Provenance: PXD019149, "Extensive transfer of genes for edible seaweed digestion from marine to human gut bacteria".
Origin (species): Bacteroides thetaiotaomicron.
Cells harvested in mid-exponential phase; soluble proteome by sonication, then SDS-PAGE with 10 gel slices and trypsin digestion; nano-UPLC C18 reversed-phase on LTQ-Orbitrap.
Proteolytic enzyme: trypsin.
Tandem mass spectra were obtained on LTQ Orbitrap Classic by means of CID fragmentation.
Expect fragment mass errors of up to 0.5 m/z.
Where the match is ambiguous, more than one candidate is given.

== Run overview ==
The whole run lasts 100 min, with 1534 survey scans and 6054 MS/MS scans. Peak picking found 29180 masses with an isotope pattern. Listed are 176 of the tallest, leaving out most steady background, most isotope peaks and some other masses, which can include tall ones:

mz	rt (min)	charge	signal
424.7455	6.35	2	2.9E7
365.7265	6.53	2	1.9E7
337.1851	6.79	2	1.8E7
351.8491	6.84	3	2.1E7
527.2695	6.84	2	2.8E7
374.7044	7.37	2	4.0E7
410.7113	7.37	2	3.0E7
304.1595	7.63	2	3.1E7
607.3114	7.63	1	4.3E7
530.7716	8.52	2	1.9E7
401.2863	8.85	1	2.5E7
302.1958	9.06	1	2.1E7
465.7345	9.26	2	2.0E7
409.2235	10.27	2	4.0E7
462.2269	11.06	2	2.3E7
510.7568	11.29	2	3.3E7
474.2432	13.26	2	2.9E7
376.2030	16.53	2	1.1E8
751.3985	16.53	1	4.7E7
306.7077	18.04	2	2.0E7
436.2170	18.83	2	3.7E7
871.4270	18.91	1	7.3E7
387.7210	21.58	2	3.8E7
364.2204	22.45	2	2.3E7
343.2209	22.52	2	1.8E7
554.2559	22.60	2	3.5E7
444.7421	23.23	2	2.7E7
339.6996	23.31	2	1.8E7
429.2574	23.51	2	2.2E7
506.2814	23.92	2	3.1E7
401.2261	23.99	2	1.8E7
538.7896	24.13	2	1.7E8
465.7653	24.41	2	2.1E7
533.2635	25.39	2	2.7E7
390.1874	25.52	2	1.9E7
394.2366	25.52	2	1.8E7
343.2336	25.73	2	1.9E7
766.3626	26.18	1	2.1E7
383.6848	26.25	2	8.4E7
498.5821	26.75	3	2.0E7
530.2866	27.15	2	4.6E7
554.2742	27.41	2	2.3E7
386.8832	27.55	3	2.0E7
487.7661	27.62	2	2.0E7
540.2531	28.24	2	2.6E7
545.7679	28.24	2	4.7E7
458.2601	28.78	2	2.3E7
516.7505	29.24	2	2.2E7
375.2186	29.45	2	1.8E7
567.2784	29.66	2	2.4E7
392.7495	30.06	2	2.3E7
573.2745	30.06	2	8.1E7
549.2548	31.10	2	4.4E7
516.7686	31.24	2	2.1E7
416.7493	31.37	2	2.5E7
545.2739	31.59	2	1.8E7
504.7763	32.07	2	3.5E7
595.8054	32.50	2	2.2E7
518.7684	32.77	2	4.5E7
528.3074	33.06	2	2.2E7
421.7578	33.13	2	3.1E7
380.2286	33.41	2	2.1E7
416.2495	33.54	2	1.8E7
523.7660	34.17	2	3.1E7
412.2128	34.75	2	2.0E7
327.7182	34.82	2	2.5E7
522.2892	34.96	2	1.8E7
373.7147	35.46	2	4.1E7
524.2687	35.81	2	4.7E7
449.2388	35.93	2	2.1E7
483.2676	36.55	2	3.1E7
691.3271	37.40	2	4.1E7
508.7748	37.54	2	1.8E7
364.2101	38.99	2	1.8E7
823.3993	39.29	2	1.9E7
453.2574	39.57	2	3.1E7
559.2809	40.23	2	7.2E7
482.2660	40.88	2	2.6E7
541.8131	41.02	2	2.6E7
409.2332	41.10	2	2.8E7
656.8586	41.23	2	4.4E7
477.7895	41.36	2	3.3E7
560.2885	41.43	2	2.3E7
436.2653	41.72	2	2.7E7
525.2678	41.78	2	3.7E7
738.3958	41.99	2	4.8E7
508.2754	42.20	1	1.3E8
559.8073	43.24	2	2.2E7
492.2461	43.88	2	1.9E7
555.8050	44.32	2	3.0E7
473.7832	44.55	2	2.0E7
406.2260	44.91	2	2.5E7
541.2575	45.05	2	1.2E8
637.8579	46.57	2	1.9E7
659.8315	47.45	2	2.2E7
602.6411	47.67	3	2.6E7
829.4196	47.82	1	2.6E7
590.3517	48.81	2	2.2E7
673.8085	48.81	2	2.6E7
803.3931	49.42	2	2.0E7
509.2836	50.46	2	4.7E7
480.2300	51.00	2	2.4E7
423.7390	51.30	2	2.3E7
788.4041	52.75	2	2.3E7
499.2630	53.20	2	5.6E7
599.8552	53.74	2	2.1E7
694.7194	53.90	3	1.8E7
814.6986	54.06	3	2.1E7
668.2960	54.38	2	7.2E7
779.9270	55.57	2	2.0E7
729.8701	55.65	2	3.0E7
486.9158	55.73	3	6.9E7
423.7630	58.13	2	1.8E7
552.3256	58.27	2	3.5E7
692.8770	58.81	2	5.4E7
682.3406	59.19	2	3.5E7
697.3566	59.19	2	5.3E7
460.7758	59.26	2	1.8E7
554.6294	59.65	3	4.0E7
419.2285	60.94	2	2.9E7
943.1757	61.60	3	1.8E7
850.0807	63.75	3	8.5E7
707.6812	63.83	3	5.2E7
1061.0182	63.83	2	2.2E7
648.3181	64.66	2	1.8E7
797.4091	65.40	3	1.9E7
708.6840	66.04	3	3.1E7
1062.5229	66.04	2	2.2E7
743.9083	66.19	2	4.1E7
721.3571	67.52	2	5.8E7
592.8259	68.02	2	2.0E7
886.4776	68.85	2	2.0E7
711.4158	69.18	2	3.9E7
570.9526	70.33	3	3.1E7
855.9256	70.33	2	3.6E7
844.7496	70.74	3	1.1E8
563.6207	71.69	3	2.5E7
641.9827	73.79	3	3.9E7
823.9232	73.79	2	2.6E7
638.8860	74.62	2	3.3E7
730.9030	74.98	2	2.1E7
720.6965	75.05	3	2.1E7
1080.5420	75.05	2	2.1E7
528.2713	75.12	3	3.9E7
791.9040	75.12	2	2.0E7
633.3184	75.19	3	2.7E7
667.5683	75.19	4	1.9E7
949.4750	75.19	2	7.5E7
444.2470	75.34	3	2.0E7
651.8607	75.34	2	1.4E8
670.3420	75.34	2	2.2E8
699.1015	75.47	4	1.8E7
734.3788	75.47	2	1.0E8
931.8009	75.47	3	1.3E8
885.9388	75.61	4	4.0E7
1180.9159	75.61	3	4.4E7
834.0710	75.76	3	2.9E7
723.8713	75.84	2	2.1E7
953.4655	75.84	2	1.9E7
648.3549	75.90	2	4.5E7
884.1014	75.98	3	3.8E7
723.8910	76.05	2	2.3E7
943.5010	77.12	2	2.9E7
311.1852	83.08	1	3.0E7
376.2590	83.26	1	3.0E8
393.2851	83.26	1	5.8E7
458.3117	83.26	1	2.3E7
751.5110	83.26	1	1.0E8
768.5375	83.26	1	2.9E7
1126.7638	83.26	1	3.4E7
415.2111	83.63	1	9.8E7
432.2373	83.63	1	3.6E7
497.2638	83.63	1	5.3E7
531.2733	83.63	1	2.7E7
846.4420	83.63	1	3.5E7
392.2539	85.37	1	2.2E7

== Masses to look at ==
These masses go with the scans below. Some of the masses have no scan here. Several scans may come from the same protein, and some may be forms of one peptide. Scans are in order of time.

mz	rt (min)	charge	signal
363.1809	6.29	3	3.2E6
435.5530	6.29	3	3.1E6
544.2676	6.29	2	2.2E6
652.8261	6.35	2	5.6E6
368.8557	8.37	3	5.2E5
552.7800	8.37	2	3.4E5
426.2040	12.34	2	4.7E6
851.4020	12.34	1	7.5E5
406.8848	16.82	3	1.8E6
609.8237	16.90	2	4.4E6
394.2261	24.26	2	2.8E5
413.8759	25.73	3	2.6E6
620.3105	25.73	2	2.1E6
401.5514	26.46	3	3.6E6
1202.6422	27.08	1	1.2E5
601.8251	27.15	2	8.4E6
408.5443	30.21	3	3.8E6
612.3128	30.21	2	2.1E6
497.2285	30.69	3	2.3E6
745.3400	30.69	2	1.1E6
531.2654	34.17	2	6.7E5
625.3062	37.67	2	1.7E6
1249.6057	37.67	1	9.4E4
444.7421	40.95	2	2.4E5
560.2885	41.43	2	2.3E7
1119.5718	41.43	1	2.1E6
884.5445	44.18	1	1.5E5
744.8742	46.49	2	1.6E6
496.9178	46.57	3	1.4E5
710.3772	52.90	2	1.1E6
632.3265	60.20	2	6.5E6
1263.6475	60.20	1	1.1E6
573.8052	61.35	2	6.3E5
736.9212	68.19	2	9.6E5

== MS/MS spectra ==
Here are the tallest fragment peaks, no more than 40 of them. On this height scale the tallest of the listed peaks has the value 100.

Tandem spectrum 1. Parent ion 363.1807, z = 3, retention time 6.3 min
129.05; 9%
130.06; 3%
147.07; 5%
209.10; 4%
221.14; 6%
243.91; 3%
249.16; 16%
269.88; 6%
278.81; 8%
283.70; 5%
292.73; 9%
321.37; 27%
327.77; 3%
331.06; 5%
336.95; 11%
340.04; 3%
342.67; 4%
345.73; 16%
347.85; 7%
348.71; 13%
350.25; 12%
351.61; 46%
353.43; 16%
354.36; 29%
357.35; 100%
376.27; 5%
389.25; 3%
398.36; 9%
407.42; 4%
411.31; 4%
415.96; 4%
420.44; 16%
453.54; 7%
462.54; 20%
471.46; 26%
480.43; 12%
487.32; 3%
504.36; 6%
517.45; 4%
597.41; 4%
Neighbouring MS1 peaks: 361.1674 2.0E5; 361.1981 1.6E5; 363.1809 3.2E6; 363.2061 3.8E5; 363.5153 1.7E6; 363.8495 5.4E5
Ions assigned: 321.37 y5^2+, 471.46 b8^2+, 462.54 b8-H2O^2+, 420.44 y7^2+, 249.16 b2, 350.25 b3, 398.36 b7-H2O^2+, 292.73 b5^2+, 221.14 a2, 504.36 y4, 147.07 y1, 376.27 y3, 407.42 b7^2+
Matches:
* (-17.03)-QHTPHQTQK 99%
From: DUF4890 domain-containing protein (K0H07_01870, A0AAW4Z2D2)

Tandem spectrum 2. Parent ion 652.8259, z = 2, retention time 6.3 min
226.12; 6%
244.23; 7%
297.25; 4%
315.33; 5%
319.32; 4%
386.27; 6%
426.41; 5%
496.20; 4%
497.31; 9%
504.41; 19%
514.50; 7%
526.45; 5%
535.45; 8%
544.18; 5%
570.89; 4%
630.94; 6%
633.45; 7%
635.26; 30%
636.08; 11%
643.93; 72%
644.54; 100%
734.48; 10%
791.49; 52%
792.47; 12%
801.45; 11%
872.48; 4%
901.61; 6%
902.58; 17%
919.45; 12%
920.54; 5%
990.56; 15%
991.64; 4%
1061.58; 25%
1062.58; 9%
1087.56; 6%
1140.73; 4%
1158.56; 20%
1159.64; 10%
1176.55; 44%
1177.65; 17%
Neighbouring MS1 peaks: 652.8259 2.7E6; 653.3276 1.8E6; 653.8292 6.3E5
Ions assigned: 643.93 parent-H2O^2+, 791.49 y8, 1176.55 y12, 1061.58 y11, 1158.56 b12, 504.41 y5, 1177.65 y12 iso1, 902.58 y9-NH3, 990.56 y10, 919.45 y9, 792.47 y8 iso1, 801.45 b8, 734.48 y7, 1062.58 y11 iso1, 497.31 b5-NH3, 535.45 b11-H2O^2+, 244.23 b2, 633.45 y6, 514.50 b5, 386.27 b4, 1087.56 b11, 226.12 b2-H2O, 901.61 y9-H2O, 315.33 b3, 920.54 y9 iso1, 1140.73 b12-H2O, 319.32 y3, 297.25 b3-H2O, 991.64 y10 iso1, 872.48 b9
Matches:
* KDAAQGTEANTAK 99%
From: DUF4890 domain-containing protein (K0H07_01870, A0AAW4Z2D2)

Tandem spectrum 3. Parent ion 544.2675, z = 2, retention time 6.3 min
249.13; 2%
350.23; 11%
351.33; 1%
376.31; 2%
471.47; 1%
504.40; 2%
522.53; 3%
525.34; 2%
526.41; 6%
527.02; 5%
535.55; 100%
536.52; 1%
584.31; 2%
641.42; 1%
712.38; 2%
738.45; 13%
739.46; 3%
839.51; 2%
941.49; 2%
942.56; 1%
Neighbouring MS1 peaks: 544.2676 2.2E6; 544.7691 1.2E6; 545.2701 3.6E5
Same neutral mass as scan 1, in a different charge state and at about the same time. Recurring here: that scan's b2, b3, y3 and y4.
Ions assigned: 535.55 parent-H2O^2+, 738.45 y6, 350.23 b3, 739.46 y6 iso1, 839.51 y7, 249.13 b2, 504.40 y4, 584.31 b5, 941.49 b8, 712.38 b6, 376.31 y3, 351.33 b3 iso1, 942.56 b8 iso1
Matches:
* (-17.03)-QHTPHQTQK 99%
From: DUF4890 domain-containing protein (K0H07_01870, A0AAW4Z2D2)

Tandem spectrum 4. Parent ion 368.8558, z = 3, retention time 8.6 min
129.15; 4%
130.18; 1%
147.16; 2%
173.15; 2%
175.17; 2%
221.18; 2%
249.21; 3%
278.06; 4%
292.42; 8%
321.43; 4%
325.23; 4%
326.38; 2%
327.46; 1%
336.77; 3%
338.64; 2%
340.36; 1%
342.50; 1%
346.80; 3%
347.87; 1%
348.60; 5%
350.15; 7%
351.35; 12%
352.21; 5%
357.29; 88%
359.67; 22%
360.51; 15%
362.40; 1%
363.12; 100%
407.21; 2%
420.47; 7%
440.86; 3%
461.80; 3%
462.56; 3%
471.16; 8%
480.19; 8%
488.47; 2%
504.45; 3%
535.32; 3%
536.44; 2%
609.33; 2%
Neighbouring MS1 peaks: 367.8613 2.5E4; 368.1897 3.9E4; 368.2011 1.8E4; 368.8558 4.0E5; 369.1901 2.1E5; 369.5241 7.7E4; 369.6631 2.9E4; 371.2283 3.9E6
Relative to scan 1, this peptide measures about 17.03 Da heavier. Recurring here: that scan's y4, y5^2+ and y7^2+.
Ions assigned: 363.12 parent-H2O^3+, 471.16 b8-H2O^2+ or b8-NH3^2+, 292.42 b5-H2O^2+, 420.47 y7^2+, 350.15 b3-NH3, 321.43 y5^2+, 504.45 y4
Matches:
* QHTPHQTQK 95%
From: DUF4890 domain-containing protein (K0H07_01870, A0AAW4Z2D2)

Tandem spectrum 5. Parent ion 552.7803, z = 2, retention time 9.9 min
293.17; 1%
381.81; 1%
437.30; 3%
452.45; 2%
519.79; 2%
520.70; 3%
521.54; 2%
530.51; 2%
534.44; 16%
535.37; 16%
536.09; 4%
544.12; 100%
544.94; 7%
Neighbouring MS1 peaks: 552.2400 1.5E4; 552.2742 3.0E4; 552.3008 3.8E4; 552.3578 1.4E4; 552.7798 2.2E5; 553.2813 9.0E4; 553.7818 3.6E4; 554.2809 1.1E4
Ions assigned: 544.12 parent-H2O^2+
Matches:
* QHTPHQTQK 60%
From: DUF4890 domain-containing protein (K0H07_01870, A0AAW4Z2D2), if the peptide is right

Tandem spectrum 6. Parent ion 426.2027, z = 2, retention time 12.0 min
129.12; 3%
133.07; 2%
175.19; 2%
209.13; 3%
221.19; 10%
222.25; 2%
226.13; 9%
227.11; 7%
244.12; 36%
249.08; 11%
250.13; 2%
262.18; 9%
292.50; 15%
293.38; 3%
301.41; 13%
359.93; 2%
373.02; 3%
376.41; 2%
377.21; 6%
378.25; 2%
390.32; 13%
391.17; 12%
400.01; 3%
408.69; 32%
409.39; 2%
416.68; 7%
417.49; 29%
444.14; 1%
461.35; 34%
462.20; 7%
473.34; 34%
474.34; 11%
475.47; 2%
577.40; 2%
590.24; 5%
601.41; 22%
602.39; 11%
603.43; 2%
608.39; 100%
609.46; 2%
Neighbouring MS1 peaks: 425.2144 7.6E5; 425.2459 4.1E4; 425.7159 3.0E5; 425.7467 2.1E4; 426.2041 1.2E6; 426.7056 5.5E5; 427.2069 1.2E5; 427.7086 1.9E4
Ions assigned: 608.39 y5, 244.12 b2, 461.35 y4, 417.49 parent-H2O^2+, 390.32 y3, 391.17 b3, 226.13 b2-H2O, 262.18 y2, 462.20 b4, 590.24 b5, 609.46 y5 iso1, 175.19 y1
Matches:
* DQFAQSR 99%
From: DUF4890 domain-containing protein (K0H07_01870, A0AAW4Z2D2)

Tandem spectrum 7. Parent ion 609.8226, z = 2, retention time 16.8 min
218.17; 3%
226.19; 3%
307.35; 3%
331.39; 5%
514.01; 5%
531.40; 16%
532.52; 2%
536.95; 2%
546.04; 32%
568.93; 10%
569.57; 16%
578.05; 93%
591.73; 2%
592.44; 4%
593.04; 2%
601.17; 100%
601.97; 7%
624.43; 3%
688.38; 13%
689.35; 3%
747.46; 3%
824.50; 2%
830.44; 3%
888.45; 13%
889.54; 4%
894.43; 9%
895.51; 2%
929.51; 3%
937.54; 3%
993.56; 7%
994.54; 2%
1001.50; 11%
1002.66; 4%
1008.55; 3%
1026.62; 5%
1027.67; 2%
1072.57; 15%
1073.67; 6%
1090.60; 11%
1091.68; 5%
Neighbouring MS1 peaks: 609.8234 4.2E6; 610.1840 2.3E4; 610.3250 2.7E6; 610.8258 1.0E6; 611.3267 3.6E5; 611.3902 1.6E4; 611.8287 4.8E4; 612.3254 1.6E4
Ions assigned: 601.17 parent-H2O^2+, 546.04 y10^2+, 531.40 y5, 1072.57 b10, 888.45 b8, 688.38 b6, 1090.60 y10, 1001.50 b9, 894.43 y8, 993.56 y9, 1073.67 b10 iso1, 331.39 y3, 1091.68 y10 iso1, 1002.66 b9 iso1, 889.54 b8 iso1, 747.46 y7, 307.35 b3-H2O, 218.17 y2, 689.35 b6 iso1, 226.19 b2, 895.51 y8 iso1, 532.52 y5 iso1, 994.54 y9 iso1
Matches:
* KPVM(+15.99)TDAEIAK 99%
From: DUF4890 domain-containing protein (K0H07_01870, A0AAW4Z2D2)

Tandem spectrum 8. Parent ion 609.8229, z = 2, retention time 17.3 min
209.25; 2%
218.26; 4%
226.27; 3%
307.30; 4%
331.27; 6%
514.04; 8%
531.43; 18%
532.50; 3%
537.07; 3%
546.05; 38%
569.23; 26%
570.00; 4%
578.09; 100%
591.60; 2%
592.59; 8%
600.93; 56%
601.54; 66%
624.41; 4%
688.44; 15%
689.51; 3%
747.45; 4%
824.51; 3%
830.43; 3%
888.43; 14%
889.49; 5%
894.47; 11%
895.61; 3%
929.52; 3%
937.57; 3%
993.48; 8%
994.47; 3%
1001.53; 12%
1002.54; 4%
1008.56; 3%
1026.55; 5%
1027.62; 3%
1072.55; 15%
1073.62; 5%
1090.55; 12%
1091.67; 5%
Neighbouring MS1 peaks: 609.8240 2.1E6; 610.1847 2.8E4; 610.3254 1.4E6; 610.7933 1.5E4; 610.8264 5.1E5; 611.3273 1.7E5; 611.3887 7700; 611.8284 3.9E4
Same precursor as scan 7. Shared peaks include scan 7's y2, y3, y5, y7, y8, y9, y10 and y10^2+.
Ions assigned: 600.93 parent-H2O^2+, 546.05 y10^2+, 531.43 y5, 1072.55 b10, 688.44 b6, 888.43 b8, 1090.55 y10, 1001.53 b9, 894.47 y8, 993.48 y9, 331.27 y3, 1091.67 y10 iso1, 889.49 b8 iso1, 218.26 y2, 747.45 y7, 307.30 b3-H2O, 1002.54 b9 iso1, 532.50 y5 iso1, 226.27 b2, 994.47 y9 iso1, 895.61 y8 iso1, 689.51 b6 iso1, 209.25 b2-NH3
Matches:
* KPVM(+15.99)TDAEIAK 99%
From: DUF4890 domain-containing protein (K0H07_01870, A0AAW4Z2D2)

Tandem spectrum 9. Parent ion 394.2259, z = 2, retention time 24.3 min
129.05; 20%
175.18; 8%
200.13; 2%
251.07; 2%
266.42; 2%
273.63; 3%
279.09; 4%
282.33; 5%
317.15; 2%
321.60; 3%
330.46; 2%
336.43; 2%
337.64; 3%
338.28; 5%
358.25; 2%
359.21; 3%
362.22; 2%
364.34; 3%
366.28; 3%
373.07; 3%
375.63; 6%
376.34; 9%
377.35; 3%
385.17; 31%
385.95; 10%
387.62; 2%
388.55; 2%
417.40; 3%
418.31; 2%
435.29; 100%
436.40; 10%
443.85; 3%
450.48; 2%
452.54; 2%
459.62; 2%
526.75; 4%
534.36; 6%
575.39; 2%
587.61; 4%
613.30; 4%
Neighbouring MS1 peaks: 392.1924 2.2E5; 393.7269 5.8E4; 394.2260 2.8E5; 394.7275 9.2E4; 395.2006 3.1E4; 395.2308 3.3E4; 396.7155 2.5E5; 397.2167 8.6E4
Ions assigned: no assignments
Matches: unidentified

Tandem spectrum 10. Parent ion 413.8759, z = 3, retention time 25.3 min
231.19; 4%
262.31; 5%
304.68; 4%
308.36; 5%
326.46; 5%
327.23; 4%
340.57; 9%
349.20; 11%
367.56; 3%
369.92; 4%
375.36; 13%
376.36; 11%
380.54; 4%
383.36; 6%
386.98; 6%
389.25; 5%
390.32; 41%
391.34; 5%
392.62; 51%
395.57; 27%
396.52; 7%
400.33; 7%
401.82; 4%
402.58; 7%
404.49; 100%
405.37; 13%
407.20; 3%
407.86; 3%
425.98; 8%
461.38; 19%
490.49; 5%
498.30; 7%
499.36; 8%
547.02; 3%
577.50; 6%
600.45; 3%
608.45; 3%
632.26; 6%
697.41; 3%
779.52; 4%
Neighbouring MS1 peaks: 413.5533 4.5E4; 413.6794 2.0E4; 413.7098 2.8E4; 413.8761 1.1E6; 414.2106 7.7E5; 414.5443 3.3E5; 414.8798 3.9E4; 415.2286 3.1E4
Against scan 6, this peptide measures about 388.22 Da heavier. The peaks in common include scan 6's y2, y3, y4 and y5. Shifted by that mass: that scan's b2 to 632.26 (b5 here), b3 to 779.52 (b6 here).
Ions assigned: 390.32 y3, 461.38 y4, 425.98 b7^2+, 632.26 b5, 262.31 y2, 389.25 b3, 391.34 y3 iso1, 779.52 b6, 608.45 y5, 547.02 y9^2+
Matches:
* M(+15.99)LKDQFAQSR 99%
From: DUF4890 domain-containing protein (K0H07_01870, A0AAW4Z2D2)

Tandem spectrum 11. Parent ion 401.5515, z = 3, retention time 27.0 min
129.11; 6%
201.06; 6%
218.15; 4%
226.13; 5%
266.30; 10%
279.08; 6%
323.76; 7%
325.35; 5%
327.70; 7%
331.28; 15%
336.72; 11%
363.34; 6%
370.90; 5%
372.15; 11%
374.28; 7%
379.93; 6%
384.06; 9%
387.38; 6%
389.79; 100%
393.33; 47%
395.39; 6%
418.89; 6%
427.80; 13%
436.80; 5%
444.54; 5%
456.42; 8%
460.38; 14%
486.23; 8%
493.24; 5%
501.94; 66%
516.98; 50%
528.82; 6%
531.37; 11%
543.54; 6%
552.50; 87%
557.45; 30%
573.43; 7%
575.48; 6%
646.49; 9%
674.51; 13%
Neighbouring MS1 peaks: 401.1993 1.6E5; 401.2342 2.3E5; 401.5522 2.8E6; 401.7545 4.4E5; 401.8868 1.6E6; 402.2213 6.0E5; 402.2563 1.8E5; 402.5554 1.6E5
Relative to scan 7, this peptide measures about 16.00 Da lighter. Recurring here: that scan's b2, y3 and y5.
Ions assigned: 557.45 b5, 331.28 y3, 460.38 y4, 427.80 b8-H2O^2+, 531.37 y5, 372.15 b7^2+, 336.72 b6^2+, 266.30 y5^2+, 646.49 y6, 456.42 b4, 374.28 y7^2+, 323.76 y6^2+, 226.13 b2, 436.80 b8^2+, 325.35 b3
Matches:
* KPVMTDAEIAK 99%
From: DUF4890 domain-containing protein (K0H07_01870, A0AAW4Z2D2)

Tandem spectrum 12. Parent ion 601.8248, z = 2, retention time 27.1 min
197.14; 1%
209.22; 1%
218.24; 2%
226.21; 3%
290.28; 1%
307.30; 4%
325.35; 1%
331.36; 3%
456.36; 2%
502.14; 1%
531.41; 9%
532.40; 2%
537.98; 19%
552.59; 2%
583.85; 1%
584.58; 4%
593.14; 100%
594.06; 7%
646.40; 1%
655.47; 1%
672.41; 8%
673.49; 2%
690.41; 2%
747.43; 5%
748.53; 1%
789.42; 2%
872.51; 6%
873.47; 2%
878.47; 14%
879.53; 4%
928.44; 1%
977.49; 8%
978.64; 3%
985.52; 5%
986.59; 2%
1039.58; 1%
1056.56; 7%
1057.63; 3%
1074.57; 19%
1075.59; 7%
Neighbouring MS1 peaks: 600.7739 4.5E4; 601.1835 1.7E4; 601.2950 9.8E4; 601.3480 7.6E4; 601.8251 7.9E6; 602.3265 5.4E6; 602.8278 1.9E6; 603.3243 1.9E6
The same neutral mass as scan 11, at another charge and at about the same time. Recurring here: that scan's b2, y3 and y5.
Ions assigned: 593.14 parent-H2O^2+, 1074.57 y10, 537.98 y10^2+, 878.47 y8, 531.41 y5, 977.49 y9, 672.41 b6, 1075.59 y10 iso1, 872.51 b8, 985.52 b9, 747.43 y7, 879.53 y8 iso1, 307.30 b3-H2O, 978.64 y9 iso1, 226.21 b2, 331.36 y3, 873.47 b8 iso1, 986.59 b9 iso1, 218.24 y2, 673.49 b6 iso1, 532.40 y5 iso1, 748.53 y7 iso1, 209.22 b2-NH3
Matches:
* KPVMTDAEIAK 99%
From: DUF4890 domain-containing protein (K0H07_01870, A0AAW4Z2D2)

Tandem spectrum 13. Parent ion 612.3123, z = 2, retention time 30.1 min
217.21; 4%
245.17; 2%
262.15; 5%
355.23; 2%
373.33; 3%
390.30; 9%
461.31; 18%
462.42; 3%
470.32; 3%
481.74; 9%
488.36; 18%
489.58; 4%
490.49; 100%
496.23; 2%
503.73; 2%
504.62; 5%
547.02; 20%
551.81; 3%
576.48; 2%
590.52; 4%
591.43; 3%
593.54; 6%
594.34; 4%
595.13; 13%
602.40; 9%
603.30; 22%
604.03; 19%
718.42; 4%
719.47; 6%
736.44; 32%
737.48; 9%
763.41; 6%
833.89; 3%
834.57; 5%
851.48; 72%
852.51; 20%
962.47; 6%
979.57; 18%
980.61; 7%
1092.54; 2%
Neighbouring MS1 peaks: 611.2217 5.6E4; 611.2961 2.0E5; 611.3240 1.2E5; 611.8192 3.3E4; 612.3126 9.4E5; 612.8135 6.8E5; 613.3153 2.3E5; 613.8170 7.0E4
Against scan 10, the neutral mass is about 16.00 Da lighter. The peaks in common include scan 10's y2, y3, y4 and y9^2+. Moved by the same mass: scan 10's b3 to 373.33, b6 to 763.41.
Ions assigned: 490.49 y8^2+, 851.48 y7, 736.44 y6, 603.30 parent-H2O^2+, 852.51 y7 iso1, 547.02 y9^2+, 979.57 y8, 461.31 y4, 488.36 b4, 390.30 y3, 737.48 y6 iso1, 980.61 y8 iso1, 763.41 b6, 719.47 y6-NH3, 834.57 b7, 262.15 y2, 590.52 y5-H2O, 217.21 a2, 718.42 y6-H2O, 470.32 b4-H2O, 373.33 b3, 462.42 y4 iso1, 355.23 b3-H2O
Matches:
* MLKDQFAQSR 99%
From: DUF4890 domain-containing protein (K0H07_01870, A0AAW4Z2D2)

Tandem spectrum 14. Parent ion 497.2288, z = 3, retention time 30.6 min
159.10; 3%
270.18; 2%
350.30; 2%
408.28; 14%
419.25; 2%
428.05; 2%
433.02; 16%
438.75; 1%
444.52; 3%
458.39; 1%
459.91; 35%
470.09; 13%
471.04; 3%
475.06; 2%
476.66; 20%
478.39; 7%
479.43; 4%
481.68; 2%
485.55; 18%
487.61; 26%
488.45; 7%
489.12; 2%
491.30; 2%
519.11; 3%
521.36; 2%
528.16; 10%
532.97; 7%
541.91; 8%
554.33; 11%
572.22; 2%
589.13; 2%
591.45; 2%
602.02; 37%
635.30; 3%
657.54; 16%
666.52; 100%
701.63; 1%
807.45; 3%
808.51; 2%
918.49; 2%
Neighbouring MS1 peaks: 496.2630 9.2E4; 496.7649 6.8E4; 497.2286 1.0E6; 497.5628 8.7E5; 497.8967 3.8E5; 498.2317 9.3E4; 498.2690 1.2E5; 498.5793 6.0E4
Ions assigned: 666.52 y12^2+, 602.02 y11^2+, 459.91 y9^2+, 476.66 b9-NH3^2+ or b9-H2O^2+, 485.55 b9^2+, 657.54 y12-H2O^2+, 408.28 y4, 554.33 b5-H2O, 528.16 y10^2+, 541.91 b10^2+, 532.97 b10-H2O^2+, 478.39 y13^3+, 159.10 b2, 635.30 y6, 491.30 parent-H2O^3+, 572.22 b5, 428.05 b8^2+, 270.18 b3-H2O, 918.49 y9
Matches:
* GTEFHPGENIGM(+15.99)GK 99%
From: Large ribosomal subunit protein bL27 (rpmA, Q89ZR3)

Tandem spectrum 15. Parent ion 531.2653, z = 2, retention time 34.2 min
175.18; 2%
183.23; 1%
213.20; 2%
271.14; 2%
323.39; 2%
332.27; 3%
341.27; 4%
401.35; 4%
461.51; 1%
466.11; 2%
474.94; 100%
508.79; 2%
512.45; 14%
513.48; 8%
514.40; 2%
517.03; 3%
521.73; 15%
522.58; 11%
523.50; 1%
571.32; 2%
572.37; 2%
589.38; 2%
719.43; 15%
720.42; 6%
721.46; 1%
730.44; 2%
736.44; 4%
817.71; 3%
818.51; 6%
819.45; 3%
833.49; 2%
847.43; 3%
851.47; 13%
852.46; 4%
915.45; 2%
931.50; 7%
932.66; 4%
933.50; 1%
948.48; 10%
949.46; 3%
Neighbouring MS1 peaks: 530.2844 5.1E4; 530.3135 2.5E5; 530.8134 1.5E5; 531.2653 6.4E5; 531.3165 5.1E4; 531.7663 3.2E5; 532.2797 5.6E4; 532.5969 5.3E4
Ions assigned: 474.94 y8^2+, 719.43 y6-NH3, 851.47 y7, 948.48 y8, 931.50 y8-NH3, 720.42 y6-NH3 iso1, 736.44 y6, 932.66 y8-NH3 iso1, 852.46 y7 iso1, 332.27 y3, 949.46 y8 iso1, 589.38 y5, 572.37 y5-NH3, 833.49 y7-H2O, 730.44 b6, 915.45 b8, 571.32 y5-H2O, 183.23 a2
Matches:
* IPDFQEGQK 99%
From: DUF4296 domain-containing protein (BatF92_13850, A0A139JW95)

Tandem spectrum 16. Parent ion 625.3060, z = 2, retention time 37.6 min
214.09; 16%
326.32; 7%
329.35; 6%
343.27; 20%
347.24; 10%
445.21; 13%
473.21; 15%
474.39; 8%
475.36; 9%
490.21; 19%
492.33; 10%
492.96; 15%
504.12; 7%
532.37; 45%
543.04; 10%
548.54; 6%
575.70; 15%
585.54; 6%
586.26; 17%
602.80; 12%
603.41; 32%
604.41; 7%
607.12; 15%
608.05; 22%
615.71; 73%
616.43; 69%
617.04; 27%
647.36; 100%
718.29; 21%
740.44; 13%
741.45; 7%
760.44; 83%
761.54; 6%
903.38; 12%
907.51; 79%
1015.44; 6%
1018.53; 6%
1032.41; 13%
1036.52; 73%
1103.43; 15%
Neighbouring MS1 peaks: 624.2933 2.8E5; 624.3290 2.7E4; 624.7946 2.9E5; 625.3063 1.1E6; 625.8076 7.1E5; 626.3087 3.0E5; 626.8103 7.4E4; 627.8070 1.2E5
Ions assigned: 647.36 y6, 760.44 y7, 907.51 y8, 1036.52 y9, 616.43 parent-H2O^2+, 532.37 y5, 603.41 b5, 718.29 b6, 343.27 b3, 490.21 b4, 586.26 b5-NH3, 214.09 b2, 1103.43 b10, 575.70 y10^2+, 473.21 b4-NH3, 445.21 y8-H2O^2+, 1032.41 b9, 903.38 b8, 347.24 y3, 475.36 y4, 326.32 b3-NH3, 604.41 b5 iso1, 761.54 y7 iso1, 1018.53 y9-H2O, 329.35 y3-H2O, 1015.44 b9-NH3, 585.54 b5-H2O
Matches:
* VNEFLDGQEAK 99%
From: Acetolactate synthase small subunit (ilvN, A0A0P0FLU4)

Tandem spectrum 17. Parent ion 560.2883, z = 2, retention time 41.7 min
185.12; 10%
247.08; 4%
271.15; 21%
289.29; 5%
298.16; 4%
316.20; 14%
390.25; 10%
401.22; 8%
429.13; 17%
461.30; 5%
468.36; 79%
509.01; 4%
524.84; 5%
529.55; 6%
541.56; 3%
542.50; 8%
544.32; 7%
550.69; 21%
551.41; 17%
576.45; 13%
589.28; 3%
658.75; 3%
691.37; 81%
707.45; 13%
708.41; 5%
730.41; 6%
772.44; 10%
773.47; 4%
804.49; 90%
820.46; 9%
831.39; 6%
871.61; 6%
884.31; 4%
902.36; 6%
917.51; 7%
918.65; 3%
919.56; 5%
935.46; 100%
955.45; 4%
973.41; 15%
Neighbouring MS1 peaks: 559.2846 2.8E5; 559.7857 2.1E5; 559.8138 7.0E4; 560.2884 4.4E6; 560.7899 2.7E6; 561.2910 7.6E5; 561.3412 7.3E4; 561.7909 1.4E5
Ions assigned: 935.46 y9, 804.49 y8, 691.37 y7, 468.36 y9^2+, 271.15 y3-H2O, 551.41 parent-H2O^2+, 429.13 b4, 973.41 b10, 316.20 b3, 576.45 y6, 185.12 b2, 390.25 y4, 401.22 a4, 917.51 y9-H2O, 544.32 b5, 902.36 b9, 831.39 b8, 730.41 b7, 289.29 y3, 461.30 y5, 524.84 y10^2+, 298.16 b3-H2O, 955.45 b10-H2O, 918.65 y9-H2O iso1
Matches:
* ALMLDDATAAK 99%
From: DUF4890 domain-containing protein (K0H07_01870, A0AAW4Z2D2)

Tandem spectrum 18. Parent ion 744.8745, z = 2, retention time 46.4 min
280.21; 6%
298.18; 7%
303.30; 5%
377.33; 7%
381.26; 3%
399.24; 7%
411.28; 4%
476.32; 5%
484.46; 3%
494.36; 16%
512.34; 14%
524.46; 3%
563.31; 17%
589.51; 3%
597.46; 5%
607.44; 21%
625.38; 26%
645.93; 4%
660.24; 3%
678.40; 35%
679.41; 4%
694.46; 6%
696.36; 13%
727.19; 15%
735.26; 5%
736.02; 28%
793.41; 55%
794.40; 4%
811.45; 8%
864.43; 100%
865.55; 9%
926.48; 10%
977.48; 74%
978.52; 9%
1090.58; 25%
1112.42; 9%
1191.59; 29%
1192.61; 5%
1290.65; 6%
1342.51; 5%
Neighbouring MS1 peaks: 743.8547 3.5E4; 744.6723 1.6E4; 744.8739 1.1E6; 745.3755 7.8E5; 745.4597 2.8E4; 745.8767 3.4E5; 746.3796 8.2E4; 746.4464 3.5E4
Ions assigned: 864.43 y8, 977.48 y9, 793.41 y7, 678.40 y6, 1191.59 y11, 736.02 parent-H2O^2+, 625.38 b6, 1090.58 y10, 607.44 b6-H2O, 563.31 y5, 494.36 b5-H2O, 512.34 b5, 696.36 b7, 926.48 b9, 978.52 y9 iso1, 865.55 y8 iso1, 1112.42 b11, 811.45 b8, 298.18 b3, 377.33 y3, 399.24 b4, 1290.65 y12, 694.46 y13^2+, 280.21 b3-H2O, 1192.61 y11 iso1, 1342.51 b13, 597.46 a6, 679.41 y6 iso1, 645.93 y12^2+, 794.40 y7 iso1, 381.26 b4-H2O, 484.46 a5, 660.24 y6-H2O
Matches:
* TPVTLLADDGETEK 99%
From: DUF4348 domain-containing protein (KHY35_01310, A0A6I7ML56)

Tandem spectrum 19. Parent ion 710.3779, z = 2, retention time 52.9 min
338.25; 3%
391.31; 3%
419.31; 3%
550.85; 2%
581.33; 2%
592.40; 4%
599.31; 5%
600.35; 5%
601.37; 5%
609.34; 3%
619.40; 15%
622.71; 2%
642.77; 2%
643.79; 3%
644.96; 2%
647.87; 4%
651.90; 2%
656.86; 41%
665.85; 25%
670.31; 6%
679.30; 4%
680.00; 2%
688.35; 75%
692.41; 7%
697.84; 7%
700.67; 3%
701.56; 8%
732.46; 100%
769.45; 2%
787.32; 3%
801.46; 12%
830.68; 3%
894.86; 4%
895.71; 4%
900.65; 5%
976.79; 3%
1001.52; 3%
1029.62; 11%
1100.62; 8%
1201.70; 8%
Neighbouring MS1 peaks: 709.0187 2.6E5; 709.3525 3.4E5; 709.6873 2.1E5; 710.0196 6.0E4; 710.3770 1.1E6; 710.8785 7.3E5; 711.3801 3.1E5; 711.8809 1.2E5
Ions assigned: 732.46 b6, 688.35 y7, 656.86 b12-H2O^2+, 665.85 b12^2+, 619.40 b5, 801.46 y8, 1029.62 b9, 1201.70 b11, 701.56 parent-H2O^2+, 1100.62 y11 or b10, 670.31 y7-H2O, 900.65 b8, 419.31 b3, 1001.52 y10
Matches:
* RYVSIIPAEATEA 98%
From: Large ribosomal subunit protein bL27 (rpmA, Q89ZR3)

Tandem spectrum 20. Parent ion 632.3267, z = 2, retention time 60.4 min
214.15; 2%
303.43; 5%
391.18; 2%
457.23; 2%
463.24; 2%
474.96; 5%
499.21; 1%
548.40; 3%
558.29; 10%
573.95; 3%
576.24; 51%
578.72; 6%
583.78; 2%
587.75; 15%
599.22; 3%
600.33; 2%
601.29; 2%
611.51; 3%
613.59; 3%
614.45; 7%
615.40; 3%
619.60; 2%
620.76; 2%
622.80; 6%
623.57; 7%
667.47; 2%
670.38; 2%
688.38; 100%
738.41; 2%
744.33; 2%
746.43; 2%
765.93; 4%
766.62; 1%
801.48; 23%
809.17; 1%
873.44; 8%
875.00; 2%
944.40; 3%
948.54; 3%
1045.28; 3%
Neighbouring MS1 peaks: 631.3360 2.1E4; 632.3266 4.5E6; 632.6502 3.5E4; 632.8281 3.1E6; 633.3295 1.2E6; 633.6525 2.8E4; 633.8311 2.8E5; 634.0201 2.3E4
Relative to scan 19, this peptide measures about 156.10 Da lighter. Shared peaks include scan 19's y7 and y8. Moved by the same mass: scan 19's b5 to 463.24 (b4 here), b6 to 576.24 (b5 here), b8 to 744.33 (b7 here), b9 to 873.44 (b8 here).
Ions assigned: 688.38 y7, 576.24 b5, 801.48 y8, 558.29 b5-H2O, 873.44 b8, 548.40 a5, 944.40 b9, 463.24 b4, 744.33 b7, 391.18 y4
Matches:
* YVSIIPAEATEA 99%
From: Large ribosomal subunit protein bL27 (rpmA, Q89ZR3)

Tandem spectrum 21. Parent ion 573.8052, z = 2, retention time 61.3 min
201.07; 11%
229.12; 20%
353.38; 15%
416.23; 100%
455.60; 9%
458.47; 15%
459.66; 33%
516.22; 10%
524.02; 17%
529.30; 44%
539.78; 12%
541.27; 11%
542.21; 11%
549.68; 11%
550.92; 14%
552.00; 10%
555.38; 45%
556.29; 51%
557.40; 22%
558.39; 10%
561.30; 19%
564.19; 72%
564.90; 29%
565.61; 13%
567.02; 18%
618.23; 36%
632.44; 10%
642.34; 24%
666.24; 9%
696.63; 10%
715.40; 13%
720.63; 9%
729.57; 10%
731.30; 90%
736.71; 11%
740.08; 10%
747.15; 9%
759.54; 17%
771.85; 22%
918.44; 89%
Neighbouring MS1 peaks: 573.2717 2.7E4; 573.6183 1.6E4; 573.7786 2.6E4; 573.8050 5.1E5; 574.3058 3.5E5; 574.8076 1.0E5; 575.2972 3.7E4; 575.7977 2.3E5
Ions assigned: 416.23 y4, 731.30 b6, 918.44 y8, 529.30 y5, 618.23 b5, 459.66 y8^2+, 564.90 parent-H2O^2+, 642.34 y6, 229.12 b2, 201.07 a2
Matches:
* VEFELLPDGK 99%
From: DUF4348 domain-containing protein (KHY35_01310, A0A6I7ML56)

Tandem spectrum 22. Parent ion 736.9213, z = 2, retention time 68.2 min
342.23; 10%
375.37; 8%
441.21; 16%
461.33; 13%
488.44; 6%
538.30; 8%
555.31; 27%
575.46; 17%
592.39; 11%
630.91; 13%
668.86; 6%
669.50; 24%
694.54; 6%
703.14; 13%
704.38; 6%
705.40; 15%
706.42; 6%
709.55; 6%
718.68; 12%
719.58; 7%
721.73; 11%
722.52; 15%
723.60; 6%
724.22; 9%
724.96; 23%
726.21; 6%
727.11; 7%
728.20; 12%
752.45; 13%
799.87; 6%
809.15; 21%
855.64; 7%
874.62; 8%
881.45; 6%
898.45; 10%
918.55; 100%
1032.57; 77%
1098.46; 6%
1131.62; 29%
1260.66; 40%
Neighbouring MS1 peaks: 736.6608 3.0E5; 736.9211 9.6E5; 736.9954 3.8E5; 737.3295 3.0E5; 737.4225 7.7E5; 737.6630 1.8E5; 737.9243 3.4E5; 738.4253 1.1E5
Ions assigned: 918.55 y8, 1032.57 y9, 1260.66 y11, 1131.62 y10, 555.31 b5, 575.46 y5, 441.21 b4, 705.40 y6-NH3, 722.52 y6, 630.91 y11^2+, 728.20 parent-H2O^2+, 898.45 b8, 342.23 b3, 538.30 b5-NH3, 375.37 y3, 881.45 b8-NH3, 723.60 y6 iso1, 488.44 y4, 706.42 y6-NH3 iso1
Matches:
* IVEVNPVFSIVEK 99%
From: Acetolactate synthase small subunit (ilvN, A0A0P0FLU4)

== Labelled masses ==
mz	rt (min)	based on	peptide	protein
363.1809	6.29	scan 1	(-17.03)-QHTPHQTQK	DUF4890 domain-containing protein (A0AAW4Z2D2)
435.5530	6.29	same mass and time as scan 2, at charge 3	KDAAQGTEANTAK	DUF4890 domain-containing protein (A0AAW4Z2D2)
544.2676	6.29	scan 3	(-17.03)-QHTPHQTQK	DUF4890 domain-containing protein (A0AAW4Z2D2)
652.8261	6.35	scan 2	KDAAQGTEANTAK	DUF4890 domain-containing protein (A0AAW4Z2D2)
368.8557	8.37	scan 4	QHTPHQTQK	DUF4890 domain-containing protein (A0AAW4Z2D2)
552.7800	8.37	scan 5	QHTPHQTQK (uncertain)	DUF4890 domain-containing protein (A0AAW4Z2D2), if the peptide is right
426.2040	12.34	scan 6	DQFAQSR	DUF4890 domain-containing protein (A0AAW4Z2D2)
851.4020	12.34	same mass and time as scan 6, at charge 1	DQFAQSR	DUF4890 domain-containing protein (A0AAW4Z2D2)
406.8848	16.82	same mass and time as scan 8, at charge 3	KPVM(+15.99)TDAEIAK	DUF4890 domain-containing protein (A0AAW4Z2D2)
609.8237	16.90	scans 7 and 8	KPVM(+15.99)TDAEIAK	DUF4890 domain-containing protein (A0AAW4Z2D2)
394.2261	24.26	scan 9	unknown	-
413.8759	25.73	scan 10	M(+15.99)LKDQFAQSR	DUF4890 domain-containing protein (A0AAW4Z2D2)
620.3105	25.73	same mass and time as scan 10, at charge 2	M(+15.99)LKDQFAQSR	DUF4890 domain-containing protein (A0AAW4Z2D2)
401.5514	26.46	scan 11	KPVMTDAEIAK	DUF4890 domain-containing protein (A0AAW4Z2D2)
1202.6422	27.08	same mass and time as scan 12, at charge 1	KPVMTDAEIAK	DUF4890 domain-containing protein (A0AAW4Z2D2)
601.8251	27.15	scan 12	KPVMTDAEIAK	DUF4890 domain-containing protein (A0AAW4Z2D2)
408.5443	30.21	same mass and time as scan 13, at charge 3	MLKDQFAQSR	DUF4890 domain-containing protein (A0AAW4Z2D2)
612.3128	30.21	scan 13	MLKDQFAQSR	DUF4890 domain-containing protein (A0AAW4Z2D2)
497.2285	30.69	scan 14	GTEFHPGENIGM(+15.99)GK	rpmA
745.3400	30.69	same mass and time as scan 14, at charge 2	GTEFHPGENIGM(+15.99)GK	rpmA
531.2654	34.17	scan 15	IPDFQEGQK	DUF4296 domain-containing protein (A0A139JW95)
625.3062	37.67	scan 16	VNEFLDGQEAK	ilvN
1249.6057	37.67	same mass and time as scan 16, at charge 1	VNEFLDGQEAK	ilvN
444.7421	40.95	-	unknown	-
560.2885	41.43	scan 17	ALMLDDATAAK	DUF4890 domain-containing protein (A0AAW4Z2D2)
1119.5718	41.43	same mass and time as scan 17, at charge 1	ALMLDDATAAK	DUF4890 domain-containing protein (A0AAW4Z2D2)
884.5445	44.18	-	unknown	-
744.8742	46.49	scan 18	TPVTLLADDGETEK	DUF4348 domain-containing protein (A0A6I7ML56)
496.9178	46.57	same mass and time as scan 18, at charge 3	TPVTLLADDGETEK	DUF4348 domain-containing protein (A0A6I7ML56)
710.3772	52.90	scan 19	RYVSIIPAEATEA	rpmA
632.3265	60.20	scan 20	YVSIIPAEATEA	rpmA
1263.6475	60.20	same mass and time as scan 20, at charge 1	YVSIIPAEATEA	rpmA
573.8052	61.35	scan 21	VEFELLPDGK	DUF4348 domain-containing protein (A0A6I7ML56)
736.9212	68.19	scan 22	IVEVNPVFSIVEK	ilvN

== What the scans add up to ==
- Scans 1, 2, 3, 4, 6, 7, 8, 10, 11, 12, 13 and 17: 6 peptides of DUF4890 domain-containing protein (K0H07_01870, A0AAW4Z2D2). These scans cover residues 51-61, 87-99, 103-123 and 186-194 of its 194 residues. Scan 5 may belong here too.
- Scans 14, 19 and 20: 3 peptides of Large ribosomal subunit protein bL27 (rpmA, Q89ZR3). These scans cover residues 42-55 and 77-89 of its 89 residues.
- Scans 16 and 22: 2 peptides of Acetolactate synthase small subunit (ilvN, A0A0P0FLU4). These scans cover residues 117-129 and 168-178 of its 187 residues.
- Scans 18 and 21: 2 peptides of DUF4348 domain-containing protein (KHY35_01310, A0A6I7ML56). These scans cover residues 67-80 and 137-146 of its 185 residues.